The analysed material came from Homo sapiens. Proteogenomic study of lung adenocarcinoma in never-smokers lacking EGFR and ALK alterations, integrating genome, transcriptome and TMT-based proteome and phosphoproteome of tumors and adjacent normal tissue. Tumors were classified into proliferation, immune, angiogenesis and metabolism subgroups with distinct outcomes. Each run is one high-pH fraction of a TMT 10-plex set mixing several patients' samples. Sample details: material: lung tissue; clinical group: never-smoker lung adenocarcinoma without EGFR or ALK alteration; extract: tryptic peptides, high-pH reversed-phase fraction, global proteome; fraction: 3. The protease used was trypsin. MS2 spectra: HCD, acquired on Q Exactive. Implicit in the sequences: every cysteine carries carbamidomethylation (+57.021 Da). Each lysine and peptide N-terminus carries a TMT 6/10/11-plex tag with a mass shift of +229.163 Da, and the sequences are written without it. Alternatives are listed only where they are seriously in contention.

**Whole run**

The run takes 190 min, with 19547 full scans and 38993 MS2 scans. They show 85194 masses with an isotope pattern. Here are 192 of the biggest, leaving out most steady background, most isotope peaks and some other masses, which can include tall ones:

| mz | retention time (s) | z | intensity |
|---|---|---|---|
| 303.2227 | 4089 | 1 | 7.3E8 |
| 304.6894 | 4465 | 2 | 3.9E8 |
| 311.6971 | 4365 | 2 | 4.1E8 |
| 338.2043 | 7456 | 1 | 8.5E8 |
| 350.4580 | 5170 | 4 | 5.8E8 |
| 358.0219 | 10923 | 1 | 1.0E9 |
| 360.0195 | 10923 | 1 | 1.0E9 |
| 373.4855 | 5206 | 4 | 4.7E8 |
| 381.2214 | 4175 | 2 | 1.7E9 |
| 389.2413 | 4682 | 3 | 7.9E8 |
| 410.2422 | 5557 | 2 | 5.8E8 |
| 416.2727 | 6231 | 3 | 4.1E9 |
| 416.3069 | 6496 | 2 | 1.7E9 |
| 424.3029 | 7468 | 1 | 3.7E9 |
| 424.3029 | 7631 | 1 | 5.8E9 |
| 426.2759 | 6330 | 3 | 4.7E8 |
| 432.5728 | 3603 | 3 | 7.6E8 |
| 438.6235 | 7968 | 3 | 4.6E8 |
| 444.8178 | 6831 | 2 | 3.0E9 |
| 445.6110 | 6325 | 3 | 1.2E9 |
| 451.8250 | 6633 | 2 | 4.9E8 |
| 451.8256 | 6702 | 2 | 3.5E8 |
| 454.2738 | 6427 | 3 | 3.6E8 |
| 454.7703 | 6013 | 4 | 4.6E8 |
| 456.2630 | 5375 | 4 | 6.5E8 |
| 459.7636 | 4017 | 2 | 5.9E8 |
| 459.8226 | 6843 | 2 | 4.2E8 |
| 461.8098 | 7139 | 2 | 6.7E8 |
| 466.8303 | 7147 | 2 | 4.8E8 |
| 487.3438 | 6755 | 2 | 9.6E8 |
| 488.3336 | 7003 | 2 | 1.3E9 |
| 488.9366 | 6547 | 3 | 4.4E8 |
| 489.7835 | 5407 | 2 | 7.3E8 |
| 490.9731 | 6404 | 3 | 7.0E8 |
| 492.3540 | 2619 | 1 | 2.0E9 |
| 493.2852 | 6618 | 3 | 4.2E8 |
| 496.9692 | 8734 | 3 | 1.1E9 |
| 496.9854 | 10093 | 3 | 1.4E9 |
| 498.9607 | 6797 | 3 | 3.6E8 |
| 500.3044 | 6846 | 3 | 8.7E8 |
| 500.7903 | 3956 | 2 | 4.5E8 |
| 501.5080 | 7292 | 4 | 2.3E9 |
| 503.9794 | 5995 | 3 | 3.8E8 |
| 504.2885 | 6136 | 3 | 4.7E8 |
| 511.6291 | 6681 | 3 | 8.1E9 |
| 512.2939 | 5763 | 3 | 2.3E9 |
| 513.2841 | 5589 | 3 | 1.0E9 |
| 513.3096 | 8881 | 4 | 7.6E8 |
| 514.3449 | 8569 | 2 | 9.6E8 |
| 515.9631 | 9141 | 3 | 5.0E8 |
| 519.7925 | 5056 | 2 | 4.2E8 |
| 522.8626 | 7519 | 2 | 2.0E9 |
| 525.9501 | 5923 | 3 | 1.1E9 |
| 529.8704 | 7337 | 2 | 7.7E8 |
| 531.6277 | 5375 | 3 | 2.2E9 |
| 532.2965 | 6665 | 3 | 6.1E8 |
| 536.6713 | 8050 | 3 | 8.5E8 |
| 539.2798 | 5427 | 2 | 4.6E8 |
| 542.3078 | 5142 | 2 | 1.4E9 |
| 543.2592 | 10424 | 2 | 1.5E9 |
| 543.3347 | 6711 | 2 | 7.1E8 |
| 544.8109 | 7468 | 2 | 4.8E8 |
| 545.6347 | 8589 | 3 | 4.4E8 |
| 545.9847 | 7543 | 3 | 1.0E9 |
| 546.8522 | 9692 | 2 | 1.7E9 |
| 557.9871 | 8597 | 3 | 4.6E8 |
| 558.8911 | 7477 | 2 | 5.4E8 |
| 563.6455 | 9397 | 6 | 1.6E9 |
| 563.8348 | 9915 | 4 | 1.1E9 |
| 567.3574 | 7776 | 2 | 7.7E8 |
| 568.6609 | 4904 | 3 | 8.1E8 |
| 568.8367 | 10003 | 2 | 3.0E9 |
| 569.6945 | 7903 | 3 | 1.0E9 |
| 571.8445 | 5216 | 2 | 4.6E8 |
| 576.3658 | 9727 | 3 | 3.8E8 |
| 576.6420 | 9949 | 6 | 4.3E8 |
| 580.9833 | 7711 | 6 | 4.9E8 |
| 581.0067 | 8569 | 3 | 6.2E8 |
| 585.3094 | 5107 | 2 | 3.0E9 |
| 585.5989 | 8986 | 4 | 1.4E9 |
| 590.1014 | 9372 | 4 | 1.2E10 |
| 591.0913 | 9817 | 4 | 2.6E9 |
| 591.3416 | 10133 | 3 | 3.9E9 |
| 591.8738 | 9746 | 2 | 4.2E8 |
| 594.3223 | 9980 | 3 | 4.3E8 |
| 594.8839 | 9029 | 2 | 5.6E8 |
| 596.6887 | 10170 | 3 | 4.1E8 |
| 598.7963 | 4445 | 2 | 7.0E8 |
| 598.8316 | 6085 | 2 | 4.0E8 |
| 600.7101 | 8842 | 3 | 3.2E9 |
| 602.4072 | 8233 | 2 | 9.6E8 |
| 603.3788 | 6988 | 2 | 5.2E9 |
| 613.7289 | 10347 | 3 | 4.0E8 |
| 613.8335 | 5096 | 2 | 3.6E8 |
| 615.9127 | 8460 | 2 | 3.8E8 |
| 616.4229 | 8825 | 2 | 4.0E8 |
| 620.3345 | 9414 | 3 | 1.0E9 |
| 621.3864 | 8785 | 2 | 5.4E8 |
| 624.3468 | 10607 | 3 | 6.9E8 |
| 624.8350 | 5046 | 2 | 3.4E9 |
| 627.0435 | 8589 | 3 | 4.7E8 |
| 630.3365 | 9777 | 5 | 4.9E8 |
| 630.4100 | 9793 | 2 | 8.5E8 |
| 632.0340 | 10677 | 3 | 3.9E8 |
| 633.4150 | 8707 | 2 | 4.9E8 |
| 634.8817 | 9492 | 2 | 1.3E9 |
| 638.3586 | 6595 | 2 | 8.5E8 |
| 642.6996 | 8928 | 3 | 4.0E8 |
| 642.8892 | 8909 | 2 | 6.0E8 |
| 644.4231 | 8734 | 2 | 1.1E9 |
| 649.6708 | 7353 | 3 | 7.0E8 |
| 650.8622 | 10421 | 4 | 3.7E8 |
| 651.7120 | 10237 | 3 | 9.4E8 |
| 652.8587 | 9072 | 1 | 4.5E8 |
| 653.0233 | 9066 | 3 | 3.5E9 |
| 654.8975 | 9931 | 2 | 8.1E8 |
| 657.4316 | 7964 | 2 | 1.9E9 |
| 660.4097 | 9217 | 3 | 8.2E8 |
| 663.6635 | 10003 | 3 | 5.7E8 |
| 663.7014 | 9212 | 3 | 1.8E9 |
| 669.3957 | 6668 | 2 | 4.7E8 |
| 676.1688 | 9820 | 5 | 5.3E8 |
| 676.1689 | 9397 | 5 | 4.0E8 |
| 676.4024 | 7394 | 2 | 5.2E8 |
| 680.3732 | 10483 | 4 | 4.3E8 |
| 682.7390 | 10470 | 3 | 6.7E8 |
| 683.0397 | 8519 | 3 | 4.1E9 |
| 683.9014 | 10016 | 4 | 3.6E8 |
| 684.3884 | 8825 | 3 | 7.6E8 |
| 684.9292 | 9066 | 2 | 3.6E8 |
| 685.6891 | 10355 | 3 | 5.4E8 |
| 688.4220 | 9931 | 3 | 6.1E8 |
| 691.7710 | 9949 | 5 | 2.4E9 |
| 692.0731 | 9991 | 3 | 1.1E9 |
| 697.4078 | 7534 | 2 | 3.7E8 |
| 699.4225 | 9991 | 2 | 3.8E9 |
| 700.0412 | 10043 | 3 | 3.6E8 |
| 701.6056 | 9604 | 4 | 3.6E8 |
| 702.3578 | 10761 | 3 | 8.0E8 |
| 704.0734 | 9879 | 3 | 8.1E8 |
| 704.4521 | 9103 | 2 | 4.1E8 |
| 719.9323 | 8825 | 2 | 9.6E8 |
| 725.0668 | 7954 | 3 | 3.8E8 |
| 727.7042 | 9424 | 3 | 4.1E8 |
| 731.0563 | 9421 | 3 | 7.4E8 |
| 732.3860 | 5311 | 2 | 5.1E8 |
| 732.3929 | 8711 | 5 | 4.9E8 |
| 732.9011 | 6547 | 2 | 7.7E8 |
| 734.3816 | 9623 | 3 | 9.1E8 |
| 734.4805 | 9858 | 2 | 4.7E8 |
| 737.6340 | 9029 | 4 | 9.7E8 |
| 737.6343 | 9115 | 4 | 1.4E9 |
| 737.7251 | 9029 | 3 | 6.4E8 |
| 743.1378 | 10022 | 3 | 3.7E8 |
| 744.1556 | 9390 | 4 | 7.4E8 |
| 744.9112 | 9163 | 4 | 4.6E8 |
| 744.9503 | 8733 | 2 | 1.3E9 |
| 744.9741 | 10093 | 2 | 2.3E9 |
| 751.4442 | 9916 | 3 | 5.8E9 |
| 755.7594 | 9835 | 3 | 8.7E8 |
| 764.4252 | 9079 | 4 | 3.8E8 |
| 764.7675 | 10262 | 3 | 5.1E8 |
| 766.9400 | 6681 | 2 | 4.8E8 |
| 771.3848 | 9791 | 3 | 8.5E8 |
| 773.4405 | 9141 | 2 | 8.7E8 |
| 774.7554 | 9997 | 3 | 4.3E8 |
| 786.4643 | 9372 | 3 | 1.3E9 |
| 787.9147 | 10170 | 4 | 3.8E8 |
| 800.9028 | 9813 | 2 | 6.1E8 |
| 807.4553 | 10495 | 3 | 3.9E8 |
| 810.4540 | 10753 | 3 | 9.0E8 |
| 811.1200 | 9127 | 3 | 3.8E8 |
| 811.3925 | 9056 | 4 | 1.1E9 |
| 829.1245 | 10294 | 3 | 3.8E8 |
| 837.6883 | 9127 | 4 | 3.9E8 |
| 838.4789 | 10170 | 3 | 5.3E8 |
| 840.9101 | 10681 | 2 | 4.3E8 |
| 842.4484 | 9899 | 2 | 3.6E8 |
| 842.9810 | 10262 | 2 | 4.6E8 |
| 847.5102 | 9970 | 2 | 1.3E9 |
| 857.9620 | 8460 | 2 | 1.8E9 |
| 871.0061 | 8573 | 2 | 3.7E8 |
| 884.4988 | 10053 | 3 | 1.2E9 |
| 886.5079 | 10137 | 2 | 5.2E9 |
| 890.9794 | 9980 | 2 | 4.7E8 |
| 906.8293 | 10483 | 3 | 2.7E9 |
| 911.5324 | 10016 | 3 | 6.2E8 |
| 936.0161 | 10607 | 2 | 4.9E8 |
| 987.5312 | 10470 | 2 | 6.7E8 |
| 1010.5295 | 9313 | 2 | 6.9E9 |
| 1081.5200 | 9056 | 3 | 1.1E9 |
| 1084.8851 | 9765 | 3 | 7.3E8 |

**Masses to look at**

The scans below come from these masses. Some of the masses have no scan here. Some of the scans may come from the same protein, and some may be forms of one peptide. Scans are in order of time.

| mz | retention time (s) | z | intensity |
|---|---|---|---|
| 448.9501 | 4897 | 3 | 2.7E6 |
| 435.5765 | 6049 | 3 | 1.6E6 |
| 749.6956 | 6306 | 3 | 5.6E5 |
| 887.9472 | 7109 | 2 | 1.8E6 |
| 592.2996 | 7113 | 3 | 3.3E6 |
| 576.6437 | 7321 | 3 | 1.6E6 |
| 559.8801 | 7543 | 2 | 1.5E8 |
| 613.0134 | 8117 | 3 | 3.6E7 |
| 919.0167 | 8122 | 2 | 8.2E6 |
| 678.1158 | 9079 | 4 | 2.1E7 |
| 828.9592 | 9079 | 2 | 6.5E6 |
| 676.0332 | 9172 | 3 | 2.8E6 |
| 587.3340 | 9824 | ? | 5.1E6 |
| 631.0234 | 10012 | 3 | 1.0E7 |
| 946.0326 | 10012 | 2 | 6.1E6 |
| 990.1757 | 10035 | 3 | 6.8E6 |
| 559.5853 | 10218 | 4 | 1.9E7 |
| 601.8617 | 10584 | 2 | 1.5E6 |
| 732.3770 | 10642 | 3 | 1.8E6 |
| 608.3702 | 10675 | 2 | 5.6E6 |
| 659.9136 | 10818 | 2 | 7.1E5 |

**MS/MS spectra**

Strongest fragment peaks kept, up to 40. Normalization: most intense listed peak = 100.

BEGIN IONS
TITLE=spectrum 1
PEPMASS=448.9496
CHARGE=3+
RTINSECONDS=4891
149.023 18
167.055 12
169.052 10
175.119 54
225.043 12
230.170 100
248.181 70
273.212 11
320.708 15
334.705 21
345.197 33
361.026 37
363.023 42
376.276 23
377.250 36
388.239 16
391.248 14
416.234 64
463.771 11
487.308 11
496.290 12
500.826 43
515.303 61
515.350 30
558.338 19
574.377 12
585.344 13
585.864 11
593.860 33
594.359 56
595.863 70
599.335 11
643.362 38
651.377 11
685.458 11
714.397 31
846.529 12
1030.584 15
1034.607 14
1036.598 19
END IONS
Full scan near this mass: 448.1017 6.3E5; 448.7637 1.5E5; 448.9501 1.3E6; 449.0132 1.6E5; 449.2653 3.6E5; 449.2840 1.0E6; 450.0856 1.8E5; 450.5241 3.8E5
Assignment: DAVQAVKR
How sure: firm, 99%
Source protein: Protein odr-4 homolog (ODR4, Q5SWX8)
Identified fragments: 175.119 [y1], 230.170 [tag ion], 345.197 [b1], 388.239 [a2], 416.234 [b2], 487.308 [a3], 500.826 [y7^2], 515.303 [b3], 515.350 [y2-NH3], 585.864 [b7^2], 643.362 [b4], 685.458 [y4-NH3], 714.397 [b5]

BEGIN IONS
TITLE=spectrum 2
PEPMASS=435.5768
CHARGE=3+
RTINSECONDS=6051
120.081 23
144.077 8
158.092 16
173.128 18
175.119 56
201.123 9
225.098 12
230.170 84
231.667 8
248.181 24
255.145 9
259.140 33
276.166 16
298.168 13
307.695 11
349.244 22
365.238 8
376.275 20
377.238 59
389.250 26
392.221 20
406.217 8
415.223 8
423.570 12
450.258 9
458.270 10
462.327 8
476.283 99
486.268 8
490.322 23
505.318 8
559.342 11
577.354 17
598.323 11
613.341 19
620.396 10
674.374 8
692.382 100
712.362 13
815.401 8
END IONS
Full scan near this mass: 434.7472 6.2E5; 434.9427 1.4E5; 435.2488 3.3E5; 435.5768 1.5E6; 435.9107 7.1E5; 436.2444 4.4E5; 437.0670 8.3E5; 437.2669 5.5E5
Assignment: FISDHSITR
How sure: firm, 99%
Source protein: Scavenger receptor cysteine-rich domain-containing protein DMBT1 (DMBT1, Q9UGM3)
Identified fragments: 120.081 [immonium F], 158.092 [y1-NH3], 173.128 [internal-IS-CO], 175.119 [y1], 201.123 [internal-IS], 225.098 [internal-HS], 230.170 [tag ion], 259.140 [y2-NH3], 276.166 [y2], 298.168 [y5-H2O^2], 349.244 [a1], 377.238 [b1], 389.250 [y3], 406.217 [b5-H2O^2], 415.223 [b5^2], 458.270 [y4-H2O], 462.327 [a2], 476.283 [y4], 490.322 [b2], 559.342 [b3-H2O], 577.354 [b3], 613.341 [y5], 674.374 [b4-H2O], 692.382 [b4], 815.401 [y7]

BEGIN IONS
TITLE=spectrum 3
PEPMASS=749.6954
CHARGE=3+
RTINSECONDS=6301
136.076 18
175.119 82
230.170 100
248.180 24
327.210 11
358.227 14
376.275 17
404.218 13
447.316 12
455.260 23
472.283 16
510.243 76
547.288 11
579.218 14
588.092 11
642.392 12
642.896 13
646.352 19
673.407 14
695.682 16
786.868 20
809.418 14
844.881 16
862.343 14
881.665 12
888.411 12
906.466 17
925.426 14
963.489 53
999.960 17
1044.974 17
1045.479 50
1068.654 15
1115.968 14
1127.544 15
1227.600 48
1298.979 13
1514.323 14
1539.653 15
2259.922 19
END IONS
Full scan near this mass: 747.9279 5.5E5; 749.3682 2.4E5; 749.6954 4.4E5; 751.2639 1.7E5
Assignment: SGCVRDDTYGPYSSPSLR at M+1
How sure: good, 90%
Source protein: Scavenger receptor cysteine-rich domain-containing protein DMBT1 (DMBT1, Q9UGM3)
Identified fragments: 136.076 [immonium Y], 175.119 [y1], 230.170 [tag ion], 455.260 [y4-NH3], 472.283 [y4], 510.243 [b7^2], 646.352 [y6], 809.418 [y7], 906.466 [y8], 963.489 [y9], 1227.600 [y11]

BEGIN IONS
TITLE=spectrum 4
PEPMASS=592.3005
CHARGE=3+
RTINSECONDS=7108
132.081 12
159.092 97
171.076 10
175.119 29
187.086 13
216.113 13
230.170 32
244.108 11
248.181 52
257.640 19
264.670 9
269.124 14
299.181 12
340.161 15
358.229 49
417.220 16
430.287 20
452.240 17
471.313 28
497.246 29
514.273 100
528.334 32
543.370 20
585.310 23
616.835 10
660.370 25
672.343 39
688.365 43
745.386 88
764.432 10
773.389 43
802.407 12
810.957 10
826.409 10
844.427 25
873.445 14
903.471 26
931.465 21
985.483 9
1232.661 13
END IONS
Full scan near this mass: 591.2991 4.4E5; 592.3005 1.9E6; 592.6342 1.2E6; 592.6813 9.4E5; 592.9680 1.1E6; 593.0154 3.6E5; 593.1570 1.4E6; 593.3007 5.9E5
Assignment: QLGCGWATSAPGNAR
How sure: firm, 99%
Source protein: Scavenger receptor cysteine-rich domain-containing protein DMBT1 (DMBT1, Q9UGM3)
Identified fragments: 159.092 [immonium W], 175.119 [y1], 216.113 [internal-GW-CO], 230.170 [tag ion], 244.108 [internal-GW], 257.640 [y5^2], 269.124 [internal-PGN], 340.161 [internal-APGN], 358.229 [b1], 417.220 [y4], 471.313 [b2], 497.246 [y5-NH3], 514.273 [y5], 528.334 [b3], 585.310 [y6], 660.370 [a4], 672.343 [y7], 688.365 [b4], 745.386 [b5], 773.389 [y8], 826.409 [y9-H2O], 844.427 [y9], 903.471 [a6], 931.465 [b6], 985.483 [b7-NH3]

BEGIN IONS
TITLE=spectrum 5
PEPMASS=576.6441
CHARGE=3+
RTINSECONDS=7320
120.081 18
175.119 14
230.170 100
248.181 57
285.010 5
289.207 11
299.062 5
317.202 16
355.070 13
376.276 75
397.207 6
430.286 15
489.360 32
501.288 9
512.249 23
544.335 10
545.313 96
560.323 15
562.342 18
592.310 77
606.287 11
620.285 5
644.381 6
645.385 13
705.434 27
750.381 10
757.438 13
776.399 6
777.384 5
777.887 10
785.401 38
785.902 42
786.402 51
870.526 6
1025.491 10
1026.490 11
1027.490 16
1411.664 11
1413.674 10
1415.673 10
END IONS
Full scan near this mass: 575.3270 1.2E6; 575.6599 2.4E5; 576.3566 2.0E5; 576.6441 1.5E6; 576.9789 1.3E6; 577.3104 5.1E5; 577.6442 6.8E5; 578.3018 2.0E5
Assignment: no reliable match

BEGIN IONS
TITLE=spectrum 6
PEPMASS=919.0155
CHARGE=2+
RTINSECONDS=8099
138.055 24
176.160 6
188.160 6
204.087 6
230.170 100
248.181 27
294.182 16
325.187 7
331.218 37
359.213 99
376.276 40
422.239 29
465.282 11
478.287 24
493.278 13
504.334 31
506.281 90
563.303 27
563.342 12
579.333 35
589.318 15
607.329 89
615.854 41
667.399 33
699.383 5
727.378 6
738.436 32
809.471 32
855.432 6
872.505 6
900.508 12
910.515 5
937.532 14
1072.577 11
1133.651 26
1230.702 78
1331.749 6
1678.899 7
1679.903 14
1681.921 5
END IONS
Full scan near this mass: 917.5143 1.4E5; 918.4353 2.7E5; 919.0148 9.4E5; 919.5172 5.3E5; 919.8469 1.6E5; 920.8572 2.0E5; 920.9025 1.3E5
Assignment: EFTPPVQAAYQK
How sure: firm, 99%
Source protein: Hemoglobin subunit beta (HBB, P68871) (or a close relative)
Identified fragments: 230.170 [tag ion], 294.182 [internal-PPV], 325.187 [internal-PVQ], 331.218 [a1], 359.213 [b1], 376.276 [y1], 422.239 [internal-PPVQ], 478.287 [a2], 493.278 [internal-PPVQA], 504.334 [y2], 506.281 [b2], 579.333 [a3], 589.318 [b3-H2O], 607.329 [b3], 615.854 [y9^2], 667.399 [y3], 738.436 [y4], 809.471 [y5], 872.505 [a6], 900.508 [b6], 937.532 [y6], 1133.651 [y8], 1230.702 [y9], 1331.749 [y10]

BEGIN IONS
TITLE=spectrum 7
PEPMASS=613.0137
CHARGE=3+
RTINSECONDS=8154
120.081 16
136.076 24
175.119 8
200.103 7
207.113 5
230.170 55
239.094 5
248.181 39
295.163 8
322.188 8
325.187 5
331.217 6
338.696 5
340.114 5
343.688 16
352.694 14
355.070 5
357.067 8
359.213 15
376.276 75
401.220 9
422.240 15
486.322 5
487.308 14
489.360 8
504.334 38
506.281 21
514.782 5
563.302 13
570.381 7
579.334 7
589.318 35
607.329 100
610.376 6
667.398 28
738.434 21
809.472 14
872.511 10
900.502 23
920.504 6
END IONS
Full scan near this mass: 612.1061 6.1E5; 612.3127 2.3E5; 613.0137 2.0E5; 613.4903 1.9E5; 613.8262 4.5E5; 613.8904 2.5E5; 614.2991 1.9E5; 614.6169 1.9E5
Same neutral mass as scan 6, at another charge. Shared peaks include that scan's b2, b3, b6, y1, y2, y3, y4 and y5.
Assignment: EFTPPVQAAYQK
How sure: firm, 99%
Source protein: Hemoglobin subunit beta (HBB, P68871) (or a close relative)
Identified fragments: 120.081 [immonium F], 136.076 [immonium Y], 200.103 [internal-QA], 230.170 [tag ion], 325.187 [internal-PVQ], 331.217 [a1], 359.213 [b1], 376.276 [y1], 422.240 [internal-PPVQ], 486.322 [y2-H2O], 487.308 [y2-NH3], 504.334 [y2], 506.281 [b2], 579.334 [a3], 589.318 [b3-H2O], 607.329 [b3], 667.398 [y3], 738.434 [y4], 809.472 [y5], 872.511 [a6], 900.502 [b6], 920.504 [y6-NH3]

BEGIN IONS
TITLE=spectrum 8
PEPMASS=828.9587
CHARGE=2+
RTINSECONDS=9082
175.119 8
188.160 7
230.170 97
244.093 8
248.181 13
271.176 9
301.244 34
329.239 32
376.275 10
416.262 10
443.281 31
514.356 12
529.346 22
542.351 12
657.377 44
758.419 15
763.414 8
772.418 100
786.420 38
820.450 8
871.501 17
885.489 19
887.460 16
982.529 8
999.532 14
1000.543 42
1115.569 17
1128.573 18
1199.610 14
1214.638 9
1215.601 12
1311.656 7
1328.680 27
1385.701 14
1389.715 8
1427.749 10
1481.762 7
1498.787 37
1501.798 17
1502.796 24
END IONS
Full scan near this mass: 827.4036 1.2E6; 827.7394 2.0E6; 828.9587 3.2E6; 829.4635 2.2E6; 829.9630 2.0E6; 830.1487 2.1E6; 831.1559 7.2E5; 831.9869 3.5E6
Assignment: VNVDEVGGEALGRL
How sure: firm, 99%
Source protein: Hemoglobin subunit beta (HBB, P68871) (or a close relative)
Identified fragments: 230.170 [tag ion], 244.093 [internal-GGE], 271.176 [y2-NH3], 301.244 [a1], 329.239 [b1], 443.281 [b2], 514.356 [a3], 529.346 [y5], 542.351 [b3], 657.377 [b4], 763.414 [b13^2], 786.420 [b5], 820.450 [p-NH3^2], 871.501 [y9], 885.489 [b6], 982.529 [y10-H2O], 999.532 [b8], 1000.543 [y10], 1115.569 [y11], 1128.573 [b9], 1199.610 [b10], 1214.638 [y12], 1311.656 [y13-NH3], 1328.680 [y13]

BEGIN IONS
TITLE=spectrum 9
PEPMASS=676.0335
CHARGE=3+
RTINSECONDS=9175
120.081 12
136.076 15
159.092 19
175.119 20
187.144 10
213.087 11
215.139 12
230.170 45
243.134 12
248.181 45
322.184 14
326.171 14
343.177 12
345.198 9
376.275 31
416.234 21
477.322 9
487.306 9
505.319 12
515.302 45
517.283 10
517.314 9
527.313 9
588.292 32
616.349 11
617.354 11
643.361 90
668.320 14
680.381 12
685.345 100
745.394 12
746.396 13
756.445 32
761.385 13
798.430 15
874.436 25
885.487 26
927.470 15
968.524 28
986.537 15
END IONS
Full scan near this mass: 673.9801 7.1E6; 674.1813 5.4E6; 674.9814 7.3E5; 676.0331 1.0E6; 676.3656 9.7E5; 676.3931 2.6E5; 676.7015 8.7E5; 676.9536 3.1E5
Assignment: DAVQLETLELPPGCVR
How sure: firm, 99%
Source protein: Peptidyl-prolyl cis-trans isomerase FKBP10 (FKBP10, Q96AY3)
Identified fragments: 175.119 [y1], 187.144 [internal-TL-CO], 215.139 [internal-TL], 230.170 [tag ion], 243.134 [internal-LE], 343.177 [y6^2], 345.198 [b1], 416.234 [b2], 487.306 [a3], 515.302 [b3], 588.292 [y5], 643.361 [b4], 668.320 [y6-NH3], 685.345 [y6], 756.445 [b5], 798.430 [y7], 885.487 [b6], 927.470 [y8], 968.524 [b7-H2O], 986.537 [b7]

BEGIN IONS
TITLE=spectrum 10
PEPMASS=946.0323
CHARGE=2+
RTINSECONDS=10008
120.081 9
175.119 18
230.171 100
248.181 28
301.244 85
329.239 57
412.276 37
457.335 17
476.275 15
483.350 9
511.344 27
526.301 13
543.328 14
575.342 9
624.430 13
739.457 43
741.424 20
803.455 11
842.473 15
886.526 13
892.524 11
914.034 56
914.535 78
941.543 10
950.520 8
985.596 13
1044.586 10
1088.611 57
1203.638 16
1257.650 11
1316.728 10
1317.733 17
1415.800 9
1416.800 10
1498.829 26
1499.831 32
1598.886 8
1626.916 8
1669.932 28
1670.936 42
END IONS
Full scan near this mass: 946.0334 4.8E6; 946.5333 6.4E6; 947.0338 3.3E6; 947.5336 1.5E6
Assignment: VM(ox)VLDFVTPTPLGTR
How sure: firm, 99%
Source protein: Thioredoxin reductase 1, cytoplasmic (TXNRD1, Q16881)
Identified fragments: 120.081 [immonium F], 175.119 [y1], 230.171 [tag ion], 301.244 [a1], 329.239 [b1], 412.276 [b2-CH4SO], 476.275 [b2], 511.344 [b3-CH4SO], 526.301 [y5-NH3], 543.328 [y5], 575.342 [b3], 624.430 [b4-CH4SO], 739.457 [b5-CH4SO], 741.424 [y7], 803.455 [b5], 842.473 [y8], 886.526 [b6-CH4SO], 914.034 [p-CH4SO^2], 914.535 [p-CH4SO^2+i], 941.543 [y9], 950.520 [b6], 985.596 [b7-CH4SO], 1088.611 [y10], 1203.638 [y11], 1316.728 [y12], 1415.800 [y13], 1416.800 [y13+i], 1498.829 [y14-CH4SO], 1499.831 [y14-CH4SO+i]

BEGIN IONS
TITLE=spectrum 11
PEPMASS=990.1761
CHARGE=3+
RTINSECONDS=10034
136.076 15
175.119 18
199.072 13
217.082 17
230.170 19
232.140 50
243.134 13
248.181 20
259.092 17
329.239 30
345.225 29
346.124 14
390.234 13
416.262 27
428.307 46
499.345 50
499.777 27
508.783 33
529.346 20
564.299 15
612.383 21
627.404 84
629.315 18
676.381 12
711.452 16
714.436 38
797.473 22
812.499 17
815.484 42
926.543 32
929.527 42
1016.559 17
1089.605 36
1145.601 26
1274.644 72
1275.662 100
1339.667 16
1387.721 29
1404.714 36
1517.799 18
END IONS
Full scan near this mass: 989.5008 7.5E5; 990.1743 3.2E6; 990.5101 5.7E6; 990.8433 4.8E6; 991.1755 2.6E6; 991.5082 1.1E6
Assignment: VVAQSTNSEEIIEGEYNTVM(ox)LAIGR
How sure: firm, 99%
Source protein: Thioredoxin reductase 1, cytoplasmic (TXNRD1, Q16881)
Identified fragments: 136.076 [immonium Y], 175.119 [y1], 199.072 [internal-SE-H2O], 217.082 [internal-SE], 230.170 [tag ion], 232.140 [y2], 243.134 [internal-EI], 259.092 [internal-EE], 329.239 [b1], 345.225 [y3], 346.124 [internal-SEE], 416.262 [y4], 428.307 [b2], 499.345 [b3], 529.346 [y5], 612.383 [y6-CH4SO], 627.404 [b4], 676.381 [y6], 711.452 [y7-CH4SO], 714.436 [b5], 797.473 [b6-H2O], 812.499 [y8-CH4SO], 815.484 [b6], 926.543 [y9-CH4SO], 929.527 [b7], 1016.559 [b8], 1089.605 [y10-CH4SO], 1145.601 [b9], 1274.644 [b10], 1275.662 [y12-CH4SO], 1339.667 [y12], 1387.721 [b11], 1404.714 [y13-CH4SO], 1517.799 [y14-CH4SO]

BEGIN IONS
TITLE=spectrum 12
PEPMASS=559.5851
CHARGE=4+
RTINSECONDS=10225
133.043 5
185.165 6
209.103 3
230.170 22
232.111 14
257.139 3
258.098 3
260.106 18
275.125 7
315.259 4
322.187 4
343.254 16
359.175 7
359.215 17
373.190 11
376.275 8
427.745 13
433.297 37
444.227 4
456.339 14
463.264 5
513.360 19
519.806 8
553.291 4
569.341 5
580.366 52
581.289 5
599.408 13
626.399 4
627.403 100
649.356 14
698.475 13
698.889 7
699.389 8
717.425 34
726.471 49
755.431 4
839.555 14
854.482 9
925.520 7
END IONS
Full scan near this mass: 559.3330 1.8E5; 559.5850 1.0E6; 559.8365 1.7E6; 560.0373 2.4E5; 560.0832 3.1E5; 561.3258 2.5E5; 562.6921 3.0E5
Assignment: LLGNVLVCVLAHHFGK
How sure: firm, 99%
Source protein: Hemoglobin subunit beta (HBB, P68871) (or a close relative)
Identified fragments: 133.043 [immonium C(cam)], 209.103 [internal-AH], 230.170 [tag ion], 232.111 [internal-VC-CO], 260.106 [internal-VC], 275.125 [internal-HH], 315.259 [a1], 322.187 [internal-LAH], 343.254 [b1], 359.175 [internal-VCV], 359.215 [y4^2], 373.190 [internal-LVC], 376.275 [y1], 427.745 [y5^2], 433.297 [y2], 444.227 [internal-CVLA], 456.339 [b2], 463.264 [y6^2], 513.360 [b3], 519.806 [y7^2], 569.341 [y8^2], 580.366 [y3], 599.408 [a4], 627.403 [b4], 649.356 [y9^2], 698.475 [a5], 698.889 [y10^2], 699.389 [y10^2+i], 717.425 [y4], 726.471 [b5], 755.431 [y11^2], 839.555 [b6], 854.482 [y5], 925.520 [y6]

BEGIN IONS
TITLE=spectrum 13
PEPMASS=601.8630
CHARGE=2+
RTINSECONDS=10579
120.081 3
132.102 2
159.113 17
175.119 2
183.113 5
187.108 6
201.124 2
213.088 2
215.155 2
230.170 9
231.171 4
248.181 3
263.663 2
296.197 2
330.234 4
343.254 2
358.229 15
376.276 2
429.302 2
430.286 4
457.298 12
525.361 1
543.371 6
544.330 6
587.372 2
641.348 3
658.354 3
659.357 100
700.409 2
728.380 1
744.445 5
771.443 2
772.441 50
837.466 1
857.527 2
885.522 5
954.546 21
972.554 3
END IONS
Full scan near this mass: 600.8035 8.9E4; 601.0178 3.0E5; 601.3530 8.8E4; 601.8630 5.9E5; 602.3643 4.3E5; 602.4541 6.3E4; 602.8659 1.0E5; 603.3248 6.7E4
Assignment: QVSDLISVL
How sure: firm, 99%
Source protein: Probable ATP-dependent RNA helicase DDX5 (DDX5, P17844)
Identified fragments: 132.102 [y1], 159.113 [internal-VS-CO], 183.113 [internal-IS-H2O], 187.108 [internal-VS], 201.124 [internal-IS], 230.170 [tag ion], 231.171 [y2], 330.234 [a1], 358.229 [b1], 429.302 [a2], 457.298 [b2], 544.330 [b3], 641.348 [b4-H2O], 659.357 [b4], 744.445 [a5], 772.441 [b5], 857.527 [a6], 885.522 [b6], 954.546 [b7-H2O], 972.554 [b7]

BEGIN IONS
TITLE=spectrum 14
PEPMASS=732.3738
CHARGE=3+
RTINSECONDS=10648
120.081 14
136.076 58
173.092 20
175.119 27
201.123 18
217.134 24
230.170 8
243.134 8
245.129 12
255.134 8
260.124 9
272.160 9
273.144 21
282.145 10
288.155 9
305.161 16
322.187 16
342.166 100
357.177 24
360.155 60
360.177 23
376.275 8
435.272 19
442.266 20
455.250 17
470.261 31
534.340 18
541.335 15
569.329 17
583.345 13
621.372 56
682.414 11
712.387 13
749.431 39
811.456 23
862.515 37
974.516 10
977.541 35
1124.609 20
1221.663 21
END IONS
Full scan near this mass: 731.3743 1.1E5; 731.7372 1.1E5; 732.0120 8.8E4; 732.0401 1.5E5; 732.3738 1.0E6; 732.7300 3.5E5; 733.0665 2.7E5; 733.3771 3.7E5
Assignment: not identified

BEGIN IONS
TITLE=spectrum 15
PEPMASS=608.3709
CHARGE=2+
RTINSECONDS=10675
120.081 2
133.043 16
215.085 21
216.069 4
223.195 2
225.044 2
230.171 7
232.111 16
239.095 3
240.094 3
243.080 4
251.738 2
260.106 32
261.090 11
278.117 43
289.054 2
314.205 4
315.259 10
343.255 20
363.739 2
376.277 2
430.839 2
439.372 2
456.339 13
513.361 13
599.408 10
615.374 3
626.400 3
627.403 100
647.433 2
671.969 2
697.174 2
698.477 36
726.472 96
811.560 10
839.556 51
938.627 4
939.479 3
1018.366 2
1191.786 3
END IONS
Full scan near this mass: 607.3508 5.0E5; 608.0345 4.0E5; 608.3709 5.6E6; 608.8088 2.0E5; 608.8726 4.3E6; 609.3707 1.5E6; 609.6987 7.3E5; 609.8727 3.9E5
Compared with scan 12, this peptide measures about 1019.58 Da lighter. The peaks in common include scan 12's b1, b2, b3, b4, b5 and b6.
Assignment: LLGNVLVCV
How sure: fair, 80%
Runners-up: LIGNVLVCV (speculative, 15%)
Source protein: Hemoglobin subunit beta (HBB, P68871) (or a close relative)
Identified fragments (top candidate): 133.043 [immonium C(cam)], 230.171 [tag ion], 260.106 [y2-H2O], 278.117 [y2], 315.259 [a1], 343.255 [b1], 456.339 [b2], 513.361 [b3], 599.408 [a4], 627.403 [b4], 698.477 [a5], 726.472 [b5], 811.560 [a6], 839.556 [b6], 938.627 [b7]

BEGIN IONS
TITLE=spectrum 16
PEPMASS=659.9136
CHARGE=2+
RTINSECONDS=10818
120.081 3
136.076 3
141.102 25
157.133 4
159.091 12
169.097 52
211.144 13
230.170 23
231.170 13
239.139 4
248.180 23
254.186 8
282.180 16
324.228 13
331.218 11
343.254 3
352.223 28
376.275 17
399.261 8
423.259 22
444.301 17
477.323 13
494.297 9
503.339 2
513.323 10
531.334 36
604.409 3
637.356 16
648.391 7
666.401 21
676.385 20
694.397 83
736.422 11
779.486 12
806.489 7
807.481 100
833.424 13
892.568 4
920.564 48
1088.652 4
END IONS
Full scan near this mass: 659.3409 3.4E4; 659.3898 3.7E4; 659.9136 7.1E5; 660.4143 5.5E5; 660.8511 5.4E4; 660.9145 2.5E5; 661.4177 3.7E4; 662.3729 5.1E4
Assignment: TLSYLLPAIV
How sure: firm, 99%
Source protein: Probable ATP-dependent RNA helicase DDX5 (DDX5, P17844)
Identified fragments: 136.076 [immonium Y], 141.102 [internal-PA-CO], 169.097 [internal-PA], 211.144 [internal-LP], 230.170 [tag ion], 231.170 [y2], 282.180 [internal-LPA], 324.228 [internal-LLP], 331.218 [b1], 399.261 [y4], 444.301 [b2], 503.339 [a3], 513.323 [b3-H2O], 531.334 [b3], 666.401 [a4], 676.385 [b4-H2O], 694.397 [b4], 779.486 [a5], 807.481 [b5], 892.568 [a6], 920.564 [b6], 1088.652 [b8]

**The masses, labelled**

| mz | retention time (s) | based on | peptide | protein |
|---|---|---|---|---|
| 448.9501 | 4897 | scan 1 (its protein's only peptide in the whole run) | DAVQAVKR | ODR4 (rests on one peptide) |
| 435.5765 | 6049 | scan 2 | FISDHSITR | DMBT1 |
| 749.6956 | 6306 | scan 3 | SGCVRDDTYGPYSSPSLR at M+1 | DMBT1 |
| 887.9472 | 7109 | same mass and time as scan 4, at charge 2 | QLGCGWATSAPGNAR | DMBT1 |
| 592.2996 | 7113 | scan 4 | QLGCGWATSAPGNAR | DMBT1 |
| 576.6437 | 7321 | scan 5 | not assigned | - |
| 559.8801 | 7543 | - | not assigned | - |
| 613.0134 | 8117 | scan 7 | EFTPPVQAAYQK | HBB (or a close relative) |
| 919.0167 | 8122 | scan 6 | EFTPPVQAAYQK | HBB (or a close relative) |
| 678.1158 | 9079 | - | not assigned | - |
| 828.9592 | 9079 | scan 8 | VNVDEVGGEALGRL | HBB (or a close relative) |
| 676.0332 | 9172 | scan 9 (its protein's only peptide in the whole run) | DAVQLETLELPPGCVR | FKBP10 (rests on one peptide) |
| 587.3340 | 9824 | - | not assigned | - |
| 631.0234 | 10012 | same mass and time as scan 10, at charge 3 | VM(ox)VLDFVTPTPLGTR | TXNRD1 |
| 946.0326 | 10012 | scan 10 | VM(ox)VLDFVTPTPLGTR | TXNRD1 |
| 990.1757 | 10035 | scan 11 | VVAQSTNSEEIIEGEYNTVM(ox)LAIGR | TXNRD1 |
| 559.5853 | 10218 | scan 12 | LLGNVLVCVLAHHFGK | HBB (or a close relative) |
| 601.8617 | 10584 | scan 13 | QVSDLISVL | DDX5 |
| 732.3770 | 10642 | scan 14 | not assigned | - |
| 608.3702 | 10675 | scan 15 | LLGNVLVCV (I or L uncertain) | HBB (or a close relative) |
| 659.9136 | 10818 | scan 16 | TLSYLLPAIV | DDX5 |

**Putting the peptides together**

- Scans 2, 3 and 4: 3 peptides of Scavenger receptor cysteine-rich domain-containing protein DMBT1 (DMBT1, Q9UGM3). These scans cover residues 403-417, 2099-2107 and 2321-2338 of its 2413 residues.
- Scans 6, 7, 8, 12 and 15: 4 peptides of Hemoglobin subunit beta (HBB, P68871). These scans cover residues 19-32 and 106-133 of its 147 residues. 1 of the peptides could also come from a close relative.
- Scans 10 and 11: 2 peptides of Thioredoxin reductase 1, cytoplasmic (TXNRD1, Q16881). These scans cover residues 188-202 and 419-443 of its 649 residues.
- Scans 13 and 16: 2 peptides of Probable ATP-dependent RNA helicase DDX5 (DDX5, P17844). These scans cover residues 145-154 and 452-460 of its 614 residues.